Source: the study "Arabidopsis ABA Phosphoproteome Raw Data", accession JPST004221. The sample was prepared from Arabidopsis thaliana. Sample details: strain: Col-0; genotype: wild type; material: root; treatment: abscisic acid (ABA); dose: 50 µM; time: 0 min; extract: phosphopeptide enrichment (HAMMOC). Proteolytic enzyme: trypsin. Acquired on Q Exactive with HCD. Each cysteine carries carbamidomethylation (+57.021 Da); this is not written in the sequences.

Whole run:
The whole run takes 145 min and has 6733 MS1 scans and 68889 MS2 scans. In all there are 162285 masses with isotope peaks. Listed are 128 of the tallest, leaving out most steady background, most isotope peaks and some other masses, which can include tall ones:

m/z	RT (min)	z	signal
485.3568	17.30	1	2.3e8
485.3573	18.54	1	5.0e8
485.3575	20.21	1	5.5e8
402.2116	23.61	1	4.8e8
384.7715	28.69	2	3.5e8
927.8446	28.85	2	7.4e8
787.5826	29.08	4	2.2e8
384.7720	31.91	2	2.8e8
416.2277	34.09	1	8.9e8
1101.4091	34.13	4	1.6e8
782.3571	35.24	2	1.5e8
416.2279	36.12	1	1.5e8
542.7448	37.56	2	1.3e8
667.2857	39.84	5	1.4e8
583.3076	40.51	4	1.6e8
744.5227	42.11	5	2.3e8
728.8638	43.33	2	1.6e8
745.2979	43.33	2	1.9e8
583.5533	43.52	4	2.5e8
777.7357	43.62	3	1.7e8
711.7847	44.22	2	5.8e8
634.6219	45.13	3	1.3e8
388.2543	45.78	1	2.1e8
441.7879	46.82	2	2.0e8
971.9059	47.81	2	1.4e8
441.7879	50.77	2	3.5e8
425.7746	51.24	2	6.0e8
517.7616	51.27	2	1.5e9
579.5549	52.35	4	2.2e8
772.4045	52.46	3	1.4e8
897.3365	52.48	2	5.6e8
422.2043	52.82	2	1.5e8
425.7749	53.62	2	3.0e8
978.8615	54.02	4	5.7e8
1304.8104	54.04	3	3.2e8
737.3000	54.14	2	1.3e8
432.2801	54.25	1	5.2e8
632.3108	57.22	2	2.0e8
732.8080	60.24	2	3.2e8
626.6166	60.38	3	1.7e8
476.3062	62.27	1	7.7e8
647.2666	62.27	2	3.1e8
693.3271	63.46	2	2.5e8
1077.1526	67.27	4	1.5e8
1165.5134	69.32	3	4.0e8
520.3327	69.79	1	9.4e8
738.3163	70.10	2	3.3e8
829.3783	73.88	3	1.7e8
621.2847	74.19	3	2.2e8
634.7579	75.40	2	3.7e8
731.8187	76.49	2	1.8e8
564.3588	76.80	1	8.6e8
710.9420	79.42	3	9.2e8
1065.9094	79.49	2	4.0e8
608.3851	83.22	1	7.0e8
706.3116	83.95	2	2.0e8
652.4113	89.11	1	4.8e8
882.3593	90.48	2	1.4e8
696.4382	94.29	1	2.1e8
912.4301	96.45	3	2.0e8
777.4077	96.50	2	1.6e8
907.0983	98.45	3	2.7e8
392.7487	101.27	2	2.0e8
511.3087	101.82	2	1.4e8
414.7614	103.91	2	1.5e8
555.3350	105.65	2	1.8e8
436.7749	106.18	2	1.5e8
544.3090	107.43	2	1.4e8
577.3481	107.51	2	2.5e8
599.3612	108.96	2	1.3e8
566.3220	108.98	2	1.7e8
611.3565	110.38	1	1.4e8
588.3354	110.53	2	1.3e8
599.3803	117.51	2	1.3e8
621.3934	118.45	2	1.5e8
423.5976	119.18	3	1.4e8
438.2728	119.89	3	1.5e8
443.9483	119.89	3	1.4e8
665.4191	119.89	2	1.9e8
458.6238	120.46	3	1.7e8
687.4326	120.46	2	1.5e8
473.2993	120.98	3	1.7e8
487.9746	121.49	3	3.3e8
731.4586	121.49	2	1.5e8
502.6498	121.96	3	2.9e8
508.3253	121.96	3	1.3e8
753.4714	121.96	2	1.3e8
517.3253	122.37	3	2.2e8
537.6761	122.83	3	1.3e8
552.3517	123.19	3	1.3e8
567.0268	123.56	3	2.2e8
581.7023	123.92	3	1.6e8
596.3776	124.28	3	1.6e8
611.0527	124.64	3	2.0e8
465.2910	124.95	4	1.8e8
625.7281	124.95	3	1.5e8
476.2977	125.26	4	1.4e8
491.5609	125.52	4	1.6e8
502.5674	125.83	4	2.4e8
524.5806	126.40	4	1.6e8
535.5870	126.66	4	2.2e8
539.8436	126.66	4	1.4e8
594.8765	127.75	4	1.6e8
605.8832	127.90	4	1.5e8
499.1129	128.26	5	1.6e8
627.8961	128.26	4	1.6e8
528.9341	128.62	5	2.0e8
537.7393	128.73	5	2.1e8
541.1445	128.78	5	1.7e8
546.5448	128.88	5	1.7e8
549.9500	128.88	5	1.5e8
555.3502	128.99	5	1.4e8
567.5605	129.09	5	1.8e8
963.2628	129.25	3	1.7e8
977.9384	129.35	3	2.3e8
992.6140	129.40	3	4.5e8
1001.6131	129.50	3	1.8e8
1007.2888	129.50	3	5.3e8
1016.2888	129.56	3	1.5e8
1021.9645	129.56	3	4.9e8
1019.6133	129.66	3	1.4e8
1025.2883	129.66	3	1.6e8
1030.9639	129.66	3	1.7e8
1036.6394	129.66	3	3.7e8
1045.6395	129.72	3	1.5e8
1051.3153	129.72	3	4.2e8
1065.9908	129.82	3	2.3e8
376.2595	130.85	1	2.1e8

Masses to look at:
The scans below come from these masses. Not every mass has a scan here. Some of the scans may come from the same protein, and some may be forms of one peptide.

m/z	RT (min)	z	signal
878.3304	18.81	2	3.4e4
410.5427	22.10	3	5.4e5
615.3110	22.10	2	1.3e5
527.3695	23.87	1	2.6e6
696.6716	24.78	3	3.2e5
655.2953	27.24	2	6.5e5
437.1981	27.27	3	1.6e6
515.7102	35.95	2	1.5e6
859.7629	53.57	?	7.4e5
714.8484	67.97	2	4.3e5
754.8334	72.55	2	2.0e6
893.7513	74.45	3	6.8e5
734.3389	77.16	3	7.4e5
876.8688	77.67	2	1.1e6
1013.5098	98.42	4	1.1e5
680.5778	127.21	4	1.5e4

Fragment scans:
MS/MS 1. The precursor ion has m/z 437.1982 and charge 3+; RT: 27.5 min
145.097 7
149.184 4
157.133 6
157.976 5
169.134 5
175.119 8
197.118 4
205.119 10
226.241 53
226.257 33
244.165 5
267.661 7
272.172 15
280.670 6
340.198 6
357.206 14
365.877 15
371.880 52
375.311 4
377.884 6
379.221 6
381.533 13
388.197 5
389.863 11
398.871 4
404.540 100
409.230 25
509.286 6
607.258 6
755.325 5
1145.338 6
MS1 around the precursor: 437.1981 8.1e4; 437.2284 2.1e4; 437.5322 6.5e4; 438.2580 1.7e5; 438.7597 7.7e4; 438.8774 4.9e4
Leading candidate: S[+79.9663]LRTS[+79.9663]PVHPR - about even, 45% or SLRT[+79.9663]S[+79.9663]PVHPR - less likely, 35% or S[+79.9663]LRT[+79.9663]SPVHPR - less likely, 10%
From: Probable serine/threonine protein kinase IREH1 (IREH1, F4J6F6)
Ion assignments for the leading candidate: {"y1": 175.119, "y3++": 205.119, "y2": 272.172, "y9+++": 381.533, "parent-H3PO4+++": 404.540, "y3": 409.230, "b5-H3PO4": 607.258, "y6-NH3": 755.325}

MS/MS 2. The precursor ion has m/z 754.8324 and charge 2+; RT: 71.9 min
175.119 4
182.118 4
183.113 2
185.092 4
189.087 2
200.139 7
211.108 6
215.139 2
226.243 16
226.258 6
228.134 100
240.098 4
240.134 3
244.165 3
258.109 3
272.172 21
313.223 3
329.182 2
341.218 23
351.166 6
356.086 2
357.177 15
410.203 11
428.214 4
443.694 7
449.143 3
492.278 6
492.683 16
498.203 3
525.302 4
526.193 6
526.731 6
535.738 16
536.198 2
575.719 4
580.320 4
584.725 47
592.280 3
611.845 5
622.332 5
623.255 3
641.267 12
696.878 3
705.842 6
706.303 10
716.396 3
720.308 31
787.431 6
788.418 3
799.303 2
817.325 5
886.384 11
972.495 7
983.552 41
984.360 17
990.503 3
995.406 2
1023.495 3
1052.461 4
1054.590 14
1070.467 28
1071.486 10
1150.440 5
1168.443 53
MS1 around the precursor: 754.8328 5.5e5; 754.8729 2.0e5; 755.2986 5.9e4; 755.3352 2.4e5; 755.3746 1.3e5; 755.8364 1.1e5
Leading candidate: INIPSPS[+79.9663]PPSS[+79.9663]PR - almost certain, 98%
From: O-fucosyltransferase 9 (OFUT9, Q8H1E6)
Ion assignments: {"y1": 175.119, "internal PS": 185.092, "a2": 200.139, "b2-NH3": 211.108, "b2": 228.134, "y2": 272.172, "a3": 313.223, "b3": 341.218, "y8-H3PO4++": 443.694, "internal PSPS[+79.9663]": 449.143, "y8++": 492.683, "b5": 525.302, "y10-H3PO4++": 535.738, "y9++": 536.198, "y10-H2O++": 575.719, "y10++": 584.725, "y11-H3PO4++": 592.280, "y6-H3PO4": 622.332, "y5": 623.255, "y11++": 641.267, "parent-H3PO4++": 705.842, "y6": 720.308, "y8-H3PO4": 886.384, "y8": 984.360, "y10-H3PO4": 1070.467, "y10-H2O": 1150.440, "y10": 1168.443}

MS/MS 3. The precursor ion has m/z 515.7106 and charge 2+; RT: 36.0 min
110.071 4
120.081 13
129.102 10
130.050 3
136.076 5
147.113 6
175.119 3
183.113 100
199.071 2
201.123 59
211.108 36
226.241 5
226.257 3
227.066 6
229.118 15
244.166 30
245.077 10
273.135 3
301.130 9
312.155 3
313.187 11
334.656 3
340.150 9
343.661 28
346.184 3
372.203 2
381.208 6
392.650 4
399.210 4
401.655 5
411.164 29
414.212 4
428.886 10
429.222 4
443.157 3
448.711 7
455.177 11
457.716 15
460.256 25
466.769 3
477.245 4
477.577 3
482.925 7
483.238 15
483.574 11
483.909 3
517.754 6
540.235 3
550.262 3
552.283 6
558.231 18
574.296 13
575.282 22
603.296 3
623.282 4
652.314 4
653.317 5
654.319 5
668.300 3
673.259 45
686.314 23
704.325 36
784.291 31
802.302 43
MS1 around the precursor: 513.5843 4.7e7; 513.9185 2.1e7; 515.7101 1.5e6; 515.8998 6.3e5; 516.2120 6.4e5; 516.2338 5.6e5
Leading candidate: EVEDFS[+79.9663]PK - almost certain, 99%
From: Polyadenylate-binding protein-interacting protein 2 (CID2, Q94AR4)
Ion assignments: {"immonium F": 120.081, "y1-H2O": 129.102, "y1": 147.113, "a2": 201.123, "b2-H2O": 211.108, "internal ED-H2O": 227.066, "b2": 229.118, "y2": 244.166, "internal ED": 245.077, "y3-H3PO4": 313.187, "b3-H2O": 340.150, "y6-H2O++": 392.650, "y6++": 401.655, "y3": 411.164, "b4-H2O": 455.177, "y4-H3PO4": 460.256, "y4": 558.231, "y5-H3PO4": 575.282, "y5": 673.259, "y6-H3PO4": 704.325, "y6-H2O": 784.291, "y6": 802.302}

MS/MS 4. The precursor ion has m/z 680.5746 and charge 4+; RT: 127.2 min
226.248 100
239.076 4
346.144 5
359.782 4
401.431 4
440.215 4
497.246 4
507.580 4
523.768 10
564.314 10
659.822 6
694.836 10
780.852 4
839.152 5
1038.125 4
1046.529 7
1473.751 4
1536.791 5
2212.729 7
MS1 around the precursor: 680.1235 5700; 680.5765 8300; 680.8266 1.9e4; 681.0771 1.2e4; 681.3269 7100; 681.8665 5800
Leading candidate: no peptide assigned

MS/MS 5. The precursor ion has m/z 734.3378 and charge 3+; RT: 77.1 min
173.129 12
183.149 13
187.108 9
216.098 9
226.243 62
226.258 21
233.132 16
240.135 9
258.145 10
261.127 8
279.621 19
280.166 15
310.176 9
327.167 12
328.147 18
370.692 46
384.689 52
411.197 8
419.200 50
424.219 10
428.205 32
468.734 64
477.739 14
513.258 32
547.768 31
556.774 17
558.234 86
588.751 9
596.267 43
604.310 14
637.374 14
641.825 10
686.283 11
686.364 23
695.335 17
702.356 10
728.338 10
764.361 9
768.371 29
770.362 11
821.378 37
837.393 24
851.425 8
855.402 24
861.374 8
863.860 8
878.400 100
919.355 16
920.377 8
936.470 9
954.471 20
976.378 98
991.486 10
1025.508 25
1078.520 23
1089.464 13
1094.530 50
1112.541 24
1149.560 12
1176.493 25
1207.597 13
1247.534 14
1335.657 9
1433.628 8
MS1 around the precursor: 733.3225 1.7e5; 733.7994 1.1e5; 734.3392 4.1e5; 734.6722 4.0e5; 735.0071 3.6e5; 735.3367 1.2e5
Leading candidate: HTTAM[+15.9949]PLSVASLGGS[+79.9663]VGDNYK - almost certain, 99%
From: Mediator of RNA polymerase II transcription subunit 15a (MED15A, F4I171)
Ion assignments: {"internal SV": 187.108, "internal SVA-H2O": 240.135, "internal SVA": 258.145, "b5++": 279.621, "y2": 310.176, "b6++": 328.147, "b7++": 384.689, "b4": 411.197, "b8-H2O++": 419.200, "y3": 424.219, "b8++": 428.205, "b9-H2O++": 468.734, "b9++": 477.739, "b10++": 513.258, "b11-H2O++": 547.768, "b11++": 556.774, "b5": 558.234, "y11++": 588.751, "y5": 596.267, "b12-H2O++": 604.310, "b13++": 641.825, "y6": 695.335, "parent-H2O+++": 728.338, "y7-H3PO4": 764.361, "b7": 768.371, "y8-H3PO4": 821.378, "b8-H2O": 837.393, "b8": 855.402, "y9-H3PO4": 878.400, "y8": 919.355, "b9": 954.471, "y9": 976.378, "y10-H3PO4": 991.486, "b10": 1025.508, "y11-H3PO4": 1078.520, "y10": 1089.464, "b11-H2O": 1094.530, "b11": 1112.541, "y12-H3PO4": 1149.560, "y11": 1176.493, "y12": 1247.534, "y14-H3PO4": 1335.657, "y14": 1433.628}

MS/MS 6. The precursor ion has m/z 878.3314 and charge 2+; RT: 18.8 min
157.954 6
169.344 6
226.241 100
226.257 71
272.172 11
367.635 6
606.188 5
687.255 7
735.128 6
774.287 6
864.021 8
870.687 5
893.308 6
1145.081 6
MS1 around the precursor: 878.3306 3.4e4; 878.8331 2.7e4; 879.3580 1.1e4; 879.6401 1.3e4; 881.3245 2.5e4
Leading candidate: SDQGM[+15.9949]TTSSASSM[+15.9949]T[+79.9663]PR - less likely, 30% or SDQGM[+15.9949]TTSSASS[+79.9663]M[+15.9949]TPR - less likely, 15% or SDQGM[+15.9949]TTSSAS[+79.9663]SM[+15.9949]TPR - less likely, 5% or another sequence or form - about even, 50%
From: Probable serine/threonine protein kinase IREH1 (IREH1, F4J6F6), if the peptide is right
Ion assignments for the leading candidate: {"y2": 272.172, "y5": 687.255, "y6": 774.287}

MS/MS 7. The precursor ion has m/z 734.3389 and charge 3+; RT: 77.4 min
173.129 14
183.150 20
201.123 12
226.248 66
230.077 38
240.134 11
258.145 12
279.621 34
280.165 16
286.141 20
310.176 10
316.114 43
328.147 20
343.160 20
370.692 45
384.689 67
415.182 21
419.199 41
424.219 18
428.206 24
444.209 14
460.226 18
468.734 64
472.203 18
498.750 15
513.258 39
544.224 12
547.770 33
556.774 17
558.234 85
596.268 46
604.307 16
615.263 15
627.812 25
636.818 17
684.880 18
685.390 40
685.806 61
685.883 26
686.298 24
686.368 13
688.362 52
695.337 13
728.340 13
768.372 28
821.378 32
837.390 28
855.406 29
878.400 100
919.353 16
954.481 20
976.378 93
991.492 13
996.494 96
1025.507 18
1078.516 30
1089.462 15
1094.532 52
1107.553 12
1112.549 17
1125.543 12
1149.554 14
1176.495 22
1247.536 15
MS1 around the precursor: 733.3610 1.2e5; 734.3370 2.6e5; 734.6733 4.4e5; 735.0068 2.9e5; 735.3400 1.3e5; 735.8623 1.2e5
The same precursor as scan 5 and at about the same time. Recurring here: scan 5's y3, y5, y6, y8, y9, y10, y11 and y12.
Leading candidate: HTTAM[+15.9949]PLSVASLGGS[+79.9663]VGDNYK - almost certain, 99%
From: Mediator of RNA polymerase II transcription subunit 15a (MED15A, F4I171)
Ion assignments: {"internal LS-CO": 173.129, "internal LS": 201.123, "internal DN": 230.077, "internal SVA-H2O": 240.134, "internal SVA": 258.145, "b5++": 279.621, "y2": 310.176, "b6++": 328.147, "b7++": 384.689, "b8-H2O++": 419.199, "y3": 424.219, "b8++": 428.206, "b9-H2O++": 468.734, "b10++": 513.258, "b11-H2O++": 547.770, "b11++": 556.774, "b5": 558.234, "y5": 596.268, "b12-H2O++": 604.307, "y12-H2O++": 615.263, "y6": 695.337, "parent-H2O+++": 728.340, "b7": 768.372, "y8-H3PO4": 821.378, "b8-H2O": 837.390, "b8": 855.406, "y9-H3PO4": 878.400, "y8": 919.353, "y9": 976.378, "y10-H3PO4": 991.492, "b10": 1025.507, "y11-H3PO4": 1078.516, "y10": 1089.462, "b11-H2O": 1094.532, "b11": 1112.549, "y12-H3PO4": 1149.554, "y11": 1176.495, "y12": 1247.536}

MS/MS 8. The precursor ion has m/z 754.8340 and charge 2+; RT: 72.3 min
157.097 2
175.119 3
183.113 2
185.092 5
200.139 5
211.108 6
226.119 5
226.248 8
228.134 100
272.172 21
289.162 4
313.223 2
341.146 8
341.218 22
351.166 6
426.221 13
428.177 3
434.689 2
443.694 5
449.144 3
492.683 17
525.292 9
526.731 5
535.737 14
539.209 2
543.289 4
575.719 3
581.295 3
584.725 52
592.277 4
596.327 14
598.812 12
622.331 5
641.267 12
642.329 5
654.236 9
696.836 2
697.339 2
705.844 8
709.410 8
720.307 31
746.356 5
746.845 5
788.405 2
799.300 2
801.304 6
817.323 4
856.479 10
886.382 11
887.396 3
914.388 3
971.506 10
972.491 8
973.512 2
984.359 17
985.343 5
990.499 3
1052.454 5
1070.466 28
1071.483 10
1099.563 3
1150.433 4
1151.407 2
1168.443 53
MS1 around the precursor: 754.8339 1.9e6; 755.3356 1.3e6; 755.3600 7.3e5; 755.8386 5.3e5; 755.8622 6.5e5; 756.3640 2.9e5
Same precursor as scan 2 and at about the same time. Shared peaks include scan 2's y1, y2, y6, y8, y8++, y10, y10++ and y11++.
Leading candidate: INIPSPS[+79.9663]PPSS[+79.9663]PR - highly likely, 85% or INIPSPS[+79.9663]PPS[+79.9663]SPR - less likely, 10%
From: O-fucosyltransferase 9 (OFUT9, Q8H1E6)
Ion assignments for the leading candidate: {"internal PS-CO": 157.097, "y1": 175.119, "internal PS": 185.092, "a2": 200.139, "b2-NH3": 211.108, "b2": 228.134, "y2": 272.172, "a3": 313.223, "b3": 341.218, "y8-H3PO4++": 443.694, "internal PSPS[+79.9663]": 449.144, "y8++": 492.683, "y10-H3PO4++": 535.737, "y10-H2O++": 575.719, "y10++": 584.725, "y11-H3PO4++": 592.277, "y6-H3PO4": 622.331, "y11++": 641.267, "parent-H3PO4++": 705.844, "y6": 720.307, "y8-H3PO4": 886.382, "y8": 984.359, "y10-H3PO4": 1070.466, "y10-H2O": 1150.433, "y10-NH3": 1151.407, "y10": 1168.443}

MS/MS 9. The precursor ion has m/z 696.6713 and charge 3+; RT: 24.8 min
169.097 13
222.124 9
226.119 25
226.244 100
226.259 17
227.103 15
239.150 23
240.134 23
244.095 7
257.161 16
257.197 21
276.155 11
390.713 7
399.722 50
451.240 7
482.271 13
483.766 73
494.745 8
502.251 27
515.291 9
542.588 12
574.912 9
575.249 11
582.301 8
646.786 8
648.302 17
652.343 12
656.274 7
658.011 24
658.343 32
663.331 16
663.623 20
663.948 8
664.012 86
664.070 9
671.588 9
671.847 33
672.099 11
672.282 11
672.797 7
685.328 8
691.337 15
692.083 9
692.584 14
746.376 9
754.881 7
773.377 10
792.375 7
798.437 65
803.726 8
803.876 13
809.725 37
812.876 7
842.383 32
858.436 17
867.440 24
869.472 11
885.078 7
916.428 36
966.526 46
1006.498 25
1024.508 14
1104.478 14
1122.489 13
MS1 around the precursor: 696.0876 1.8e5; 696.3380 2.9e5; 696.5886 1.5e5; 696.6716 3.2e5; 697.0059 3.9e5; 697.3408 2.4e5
Leading candidate: KQPQPTS[+79.9663]SSTPAPAKPEEK - less likely, 25% or KQPQPTSS[+79.9663]STPAPAKPEEK - less likely, 25% or KQPQPTSSS[+79.9663]TPAPAKPEEK - less likely, 20% or KQPQPT[+79.9663]SSSTPAPAKPEEK - less likely, 10% or another sequence or form - less likely, 20%
From: Splicing factor YJU2 (CWC16B, A8MR03), if the peptide is right
Ion assignments for the leading candidate: {"b3-NH3++": 169.097, "internal QP": 226.119, "internal PE": 227.103, "b2-H2O": 239.150, "b2-NH3": 240.134, "b2": 257.161, "y2": 276.155, "y7-H2O++": 390.713, "y7++": 399.722, "b4": 482.271, "y9++": 483.766, "y4": 502.251, "parent-H3PO4+++": 664.012, "y15-H3PO4++": 754.881, "y7": 798.437, "y15++": 803.876, "y17-H3PO4++": 867.440, "y8": 869.472, "y17++": 916.428, "y9": 966.526, "b10-H3PO4": 1024.508, "b10-H2O": 1104.478, "b10": 1122.489}

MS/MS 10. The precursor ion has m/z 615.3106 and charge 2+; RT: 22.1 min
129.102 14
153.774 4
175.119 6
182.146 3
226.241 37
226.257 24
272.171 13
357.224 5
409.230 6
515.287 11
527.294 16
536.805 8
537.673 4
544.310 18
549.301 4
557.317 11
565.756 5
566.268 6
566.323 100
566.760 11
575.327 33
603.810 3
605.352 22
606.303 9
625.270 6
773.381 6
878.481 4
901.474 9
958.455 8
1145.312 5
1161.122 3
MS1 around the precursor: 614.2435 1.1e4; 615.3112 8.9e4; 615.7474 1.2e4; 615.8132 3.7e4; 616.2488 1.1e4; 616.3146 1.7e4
Leading candidate: SLRTS[+79.9663]PVHPR - highly likely, 95%
From: Probable serine/threonine protein kinase IREH1 (IREH1, F4J6F6)
Ion assignments: {"y1": 175.119, "y2": 272.171, "b3": 357.224, "y3": 409.230, "b5-H3PO4": 527.294, "parent-H3PO4++": 566.323, "y5": 605.352, "parent-H2O++": 606.303, "b5": 625.270, "b8": 958.455}

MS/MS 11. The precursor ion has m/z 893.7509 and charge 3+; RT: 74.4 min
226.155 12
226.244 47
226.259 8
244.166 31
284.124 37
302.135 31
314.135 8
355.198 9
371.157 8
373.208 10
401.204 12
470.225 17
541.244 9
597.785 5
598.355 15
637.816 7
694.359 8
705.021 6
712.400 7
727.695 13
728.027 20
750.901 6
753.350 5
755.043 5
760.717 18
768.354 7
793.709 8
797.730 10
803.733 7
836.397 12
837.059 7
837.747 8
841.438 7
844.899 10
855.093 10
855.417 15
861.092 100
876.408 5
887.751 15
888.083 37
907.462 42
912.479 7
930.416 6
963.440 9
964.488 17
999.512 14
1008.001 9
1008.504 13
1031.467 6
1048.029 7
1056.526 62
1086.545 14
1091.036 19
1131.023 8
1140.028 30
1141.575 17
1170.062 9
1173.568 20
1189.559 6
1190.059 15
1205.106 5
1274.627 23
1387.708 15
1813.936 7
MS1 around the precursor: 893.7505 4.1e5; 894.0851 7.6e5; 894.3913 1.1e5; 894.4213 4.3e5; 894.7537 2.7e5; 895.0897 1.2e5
Leading candidate: ATEVS[+79.9663]PSNPTDILTSSSAENPKEPK - almost certain, 99%
From: Splicing factor YJU2 (CWC16B, A8MR03)
Ion assignments: {"y2-H2O": 226.155, "y2": 244.166, "b3-H2O": 284.124, "b3": 302.135, "internal PTD": 314.135, "y3-H2O": 355.198, "y3": 373.208, "b4": 401.204, "b5-H3PO4": 470.225, "y5": 598.355, "y12++": 637.816, "y13++": 694.359, "y6": 712.400, "y14++": 750.901, "b8-H3PO4": 768.354, "y23+++": 836.397, "y7": 841.438, "parent-H3PO4+++": 861.092, "parent-H2O+++": 887.751, "parent-NH3+++": 888.083, "y17++": 907.462, "y8": 912.479, "y18++": 964.488, "y9": 999.512, "y19++": 1008.001, "y19++ 13C": 1008.504, "y20++": 1056.526, "y10": 1086.545, "y21-H3PO4++": 1091.036, "y21-H2O++": 1131.023, "y21++": 1140.028, "y11": 1173.568, "y22++": 1189.559, "y22++ 13C": 1190.059, "y12": 1274.627, "y13": 1387.708, "y17": 1813.936}

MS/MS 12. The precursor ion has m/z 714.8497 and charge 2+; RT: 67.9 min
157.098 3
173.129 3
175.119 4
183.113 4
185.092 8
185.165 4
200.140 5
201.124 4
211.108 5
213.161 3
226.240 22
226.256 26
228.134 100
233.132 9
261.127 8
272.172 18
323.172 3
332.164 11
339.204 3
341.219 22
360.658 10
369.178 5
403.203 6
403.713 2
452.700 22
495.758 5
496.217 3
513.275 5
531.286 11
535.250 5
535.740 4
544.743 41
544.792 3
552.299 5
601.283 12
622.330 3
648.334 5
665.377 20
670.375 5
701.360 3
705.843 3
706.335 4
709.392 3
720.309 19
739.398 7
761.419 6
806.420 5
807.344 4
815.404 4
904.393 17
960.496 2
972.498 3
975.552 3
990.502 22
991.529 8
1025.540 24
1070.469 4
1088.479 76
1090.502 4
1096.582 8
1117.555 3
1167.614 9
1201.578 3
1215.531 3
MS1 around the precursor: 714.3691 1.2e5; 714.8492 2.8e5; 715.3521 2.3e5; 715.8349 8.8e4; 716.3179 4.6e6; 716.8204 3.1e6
Compared with scan 2, this peptide measures about 79.97 Da lighter. Recurring here: that scan's b2, b3, y1, y2 and y6. Shifted by that mass, divided by the ion's charge: that scan's y8 to 904.393, y8++ to 452.700, y9++ to 496.217, y10 to 1088.479, y10++ to 544.743.
Leading candidate: INIPSPSPPS[+79.9663]SPR - about even, 55% or INIPSPSPPSS[+79.9663]PR - about even, 40%
From: O-fucosyltransferase 9 (OFUT9, Q8H1E6)
Ion assignments for the leading candidate: {"internal PS-CO": 157.098, "y1": 175.119, "internal PS": 185.092, "a2": 200.140, "b2-NH3": 211.108, "b2": 228.134, "y2": 272.172, "b3": 341.219, "y6++": 360.658, "internal PSPS": 369.178, "y8-H3PO4++": 403.713, "y8++": 452.700, "y10-H3PO4++": 495.758, "y9++": 496.217, "y10-H2O++": 535.740, "y10++": 544.743, "y11-H3PO4++": 552.299, "y11++": 601.283, "y6-H3PO4": 622.330, "parent-H2O++": 705.843, "parent-NH3++": 706.335, "b7": 709.392, "y6": 720.309, "y8-H3PO4": 806.420, "y7": 807.344, "y8": 904.393, "y10-H3PO4": 990.502, "y10-H2O": 1070.469, "y10": 1088.479}

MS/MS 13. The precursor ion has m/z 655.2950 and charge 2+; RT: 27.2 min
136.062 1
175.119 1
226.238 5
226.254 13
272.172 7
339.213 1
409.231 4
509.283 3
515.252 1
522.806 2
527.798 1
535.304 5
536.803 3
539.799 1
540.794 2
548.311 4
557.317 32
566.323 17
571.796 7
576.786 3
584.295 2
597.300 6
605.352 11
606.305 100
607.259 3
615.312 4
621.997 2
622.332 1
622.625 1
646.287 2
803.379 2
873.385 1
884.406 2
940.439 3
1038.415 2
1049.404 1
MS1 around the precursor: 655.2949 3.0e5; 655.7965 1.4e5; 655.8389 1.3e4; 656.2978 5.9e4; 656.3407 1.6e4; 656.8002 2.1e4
Against scan 10, this peptide measures about 79.97 Da heavier. Shared peaks include that scan's y1, y2, y3 and y5. Shifted by that mass: that scan's b8 to 1038.415.
Leading candidate: S[+79.9663]LRTS[+79.9663]PVHPR - highly likely, 90% or S[+79.9663]LRT[+79.9663]SPVHPR - less likely, 5%
From: Probable serine/threonine protein kinase IREH1 (IREH1, F4J6F6)
Ion assignments for the leading candidate: {"y1": 175.119, "y2": 272.172, "b3-H3PO4": 339.213, "y3": 409.231, "y8++": 515.252, "y9-H3PO4++": 522.806, "y9++": 571.796, "y5": 605.352, "parent-H3PO4++": 606.305, "b5-H3PO4": 607.259, "parent-H2O++": 646.287, "b7-H3PO4": 803.379, "b8-H3PO4": 940.439, "b8": 1038.415}

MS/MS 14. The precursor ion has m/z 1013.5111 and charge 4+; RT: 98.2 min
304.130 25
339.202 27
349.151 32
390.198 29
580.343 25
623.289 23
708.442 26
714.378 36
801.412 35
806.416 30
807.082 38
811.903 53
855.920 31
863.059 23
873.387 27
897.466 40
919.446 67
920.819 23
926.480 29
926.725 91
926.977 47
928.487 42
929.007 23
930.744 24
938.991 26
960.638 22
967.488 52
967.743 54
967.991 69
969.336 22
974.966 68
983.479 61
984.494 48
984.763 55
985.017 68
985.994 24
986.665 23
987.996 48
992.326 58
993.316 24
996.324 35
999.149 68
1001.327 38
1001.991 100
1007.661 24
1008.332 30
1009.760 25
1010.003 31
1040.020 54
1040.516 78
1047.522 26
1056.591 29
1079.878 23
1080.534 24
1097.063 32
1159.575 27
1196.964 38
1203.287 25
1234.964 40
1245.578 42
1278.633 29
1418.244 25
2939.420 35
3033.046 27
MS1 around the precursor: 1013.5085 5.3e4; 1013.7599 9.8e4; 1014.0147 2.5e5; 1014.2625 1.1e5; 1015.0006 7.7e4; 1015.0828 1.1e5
Leading candidate: ANYPLQQLKPGAVSS[+79.9663]PQLLQGASPQMSQHLSPQVDQK - more likely than not, 70% or ANYPLQQLKPGAVS[+79.9663]SPQLLQGASPQMSQHLSPQVDQK - less likely, 20%
From: Mediator of RNA polymerase II transcription subunit 15a (MED15A, F4I171)
Ion assignments for the leading candidate: {"internal PLQ": 339.202, "b3": 349.151, "y3": 390.198, "internal PLQQL": 580.343, "internal PLQQLK": 708.442, "y6": 714.378, "y7": 801.412, "y22+++": 806.416, "y14++": 811.903, "y8-NH3": 897.466, "y17++": 919.446, "y34++++": 926.480, "y34++++ 13C": 926.725, "y34++++ 13C2": 926.977, "b8": 928.487, "y18-NH3++": 974.966, "y18++": 983.479, "y28+++": 999.149, "y19++": 1040.020, "y19++ 13C": 1040.516, "b9": 1056.591, "y34+++": 1234.964}

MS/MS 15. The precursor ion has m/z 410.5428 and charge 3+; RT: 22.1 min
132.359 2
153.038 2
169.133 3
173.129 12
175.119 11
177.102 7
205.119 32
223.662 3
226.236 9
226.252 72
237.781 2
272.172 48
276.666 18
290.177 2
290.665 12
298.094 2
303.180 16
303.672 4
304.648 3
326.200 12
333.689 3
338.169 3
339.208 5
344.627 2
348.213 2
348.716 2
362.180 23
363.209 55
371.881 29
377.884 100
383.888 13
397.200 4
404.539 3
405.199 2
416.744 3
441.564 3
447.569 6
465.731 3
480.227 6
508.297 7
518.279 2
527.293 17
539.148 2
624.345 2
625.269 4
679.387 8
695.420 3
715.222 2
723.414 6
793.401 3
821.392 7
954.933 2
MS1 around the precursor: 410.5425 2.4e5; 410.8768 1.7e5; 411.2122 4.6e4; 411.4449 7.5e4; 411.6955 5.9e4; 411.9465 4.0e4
The same neutral mass as scan 10, in a different charge state and at about the same time. A modification may sit on another residue here, which would move the fragments between the two sites. Shared peaks include that scan's b5, y1 and y2.
Leading candidate: S[+79.9663]LRTSPVHPR - about even, 55% or SLRTS[+79.9663]PVHPR - less likely, 35% or SLRT[+79.9663]SPVHPR - less likely, 10%
From: Probable serine/threonine protein kinase IREH1 (IREH1, F4J6F6)
Ion assignments for the leading candidate: {"y1": 175.119, "y3++": 205.119, "y2": 272.172, "y5++": 303.180, "parent-H3PO4+++": 377.884, "parent-H2O+++": 404.539, "y4": 508.297, "b5-H3PO4": 527.293, "b6-H3PO4": 624.345, "b5": 625.269, "b7-H3PO4": 723.414, "a7": 793.401, "b7": 821.392}

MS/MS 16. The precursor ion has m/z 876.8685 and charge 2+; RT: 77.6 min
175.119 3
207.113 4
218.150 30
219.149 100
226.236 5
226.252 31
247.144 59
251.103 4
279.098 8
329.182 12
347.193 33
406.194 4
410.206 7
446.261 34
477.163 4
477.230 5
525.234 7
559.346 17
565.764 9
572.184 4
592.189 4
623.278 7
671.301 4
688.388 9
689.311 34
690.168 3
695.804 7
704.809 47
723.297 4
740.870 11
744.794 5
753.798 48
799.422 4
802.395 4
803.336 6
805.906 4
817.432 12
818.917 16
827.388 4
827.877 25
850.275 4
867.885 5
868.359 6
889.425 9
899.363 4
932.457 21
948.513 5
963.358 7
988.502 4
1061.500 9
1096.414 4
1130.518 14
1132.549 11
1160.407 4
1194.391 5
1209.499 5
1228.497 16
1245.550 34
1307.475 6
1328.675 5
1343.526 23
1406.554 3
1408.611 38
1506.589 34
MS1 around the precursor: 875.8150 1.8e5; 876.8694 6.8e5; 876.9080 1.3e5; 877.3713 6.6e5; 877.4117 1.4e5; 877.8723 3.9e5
Leading candidate: FVYDS[+79.9663]EDEEIVEAK - almost certain, 99%
From: Chalcone-flavonone isomerase family protein (C24_LOCUS26781, A0A5S9YHR1)
Ion assignments: {"y2": 218.150, "a2": 219.149, "b2": 247.144, "internal YD-CO": 251.103, "internal YD": 279.098, "y3-H2O": 329.182, "y3": 347.193, "b3": 410.206, "y4": 446.261, "b4": 525.234, "y5": 559.346, "y10-H3PO4++": 565.764, "y11-H3PO4++": 623.278, "y6": 688.388, "y12-H3PO4++": 704.809, "b6-H3PO4": 723.297, "y12-H2O++": 744.794, "y12++": 753.798, "y7-H2O": 799.422, "y13++": 803.336, "y7": 817.432, "parent-H3PO4++": 827.877, "parent-NH3++": 868.359, "y8": 932.457, "y9": 1061.500, "b9-H3PO4": 1096.414, "y10-H3PO4": 1130.518, "b9": 1194.391, "b10-H3PO4": 1209.499, "y10": 1228.497, "y11-H3PO4": 1245.550, "b10": 1307.475, "y11": 1343.526, "y12-H3PO4": 1408.611, "y12": 1506.589}

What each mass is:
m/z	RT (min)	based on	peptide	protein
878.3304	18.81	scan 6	SDQGM[+15.9949]TTSSASSM[+15.9949]T[+79.9663]PR (only a guess)	IREH1, if the peptide is right
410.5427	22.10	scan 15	S[+79.9663]LRTSPVHPR (site uncertain)	IREH1
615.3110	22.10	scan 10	SLRTS[+79.9663]PVHPR	IREH1
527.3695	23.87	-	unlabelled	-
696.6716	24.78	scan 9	KQPQPTS[+79.9663]SSTPAPAKPEEK (only a guess)	CWC16B, if the peptide is right
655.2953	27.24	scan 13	S[+79.9663]LRTS[+79.9663]PVHPR (site uncertain)	IREH1
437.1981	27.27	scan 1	S[+79.9663]LRTS[+79.9663]PVHPR (site uncertain)	IREH1
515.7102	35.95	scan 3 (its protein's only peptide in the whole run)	EVEDFS[+79.9663]PK	CID2 (rests on one peptide)
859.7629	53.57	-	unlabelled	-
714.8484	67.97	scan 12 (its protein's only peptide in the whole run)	INIPSPSPPS[+79.9663]SPR (site uncertain)	OFUT9 (rests on one peptide)
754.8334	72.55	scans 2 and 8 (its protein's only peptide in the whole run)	INIPSPS[+79.9663]PPSS[+79.9663]PR	OFUT9 (rests on one peptide)
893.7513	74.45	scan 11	ATEVS[+79.9663]PSNPTDILTSSSAENPKEPK	CWC16B
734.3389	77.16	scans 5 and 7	HTTAM[+15.9949]PLSVASLGGS[+79.9663]VGDNYK	MED15A
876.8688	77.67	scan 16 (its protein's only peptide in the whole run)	FVYDS[+79.9663]EDEEIVEAK	Chalcone-flavonone isomerase family protein (A0A5S9YHR1) (rests on one peptide)
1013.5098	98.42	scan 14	ANYPLQQLKPGAVSS[+79.9663]PQLLQGASPQMSQHLSPQVDQK (site uncertain)	MED15A
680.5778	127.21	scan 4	unlabelled	-

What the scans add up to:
- Scans 5, 7 and 14: 2 peptides of Mediator of RNA polymerase II transcription subunit 15a (MED15A, F4I171). These scans cover residues 906-942 and 1124-1144 of its 1335 residues.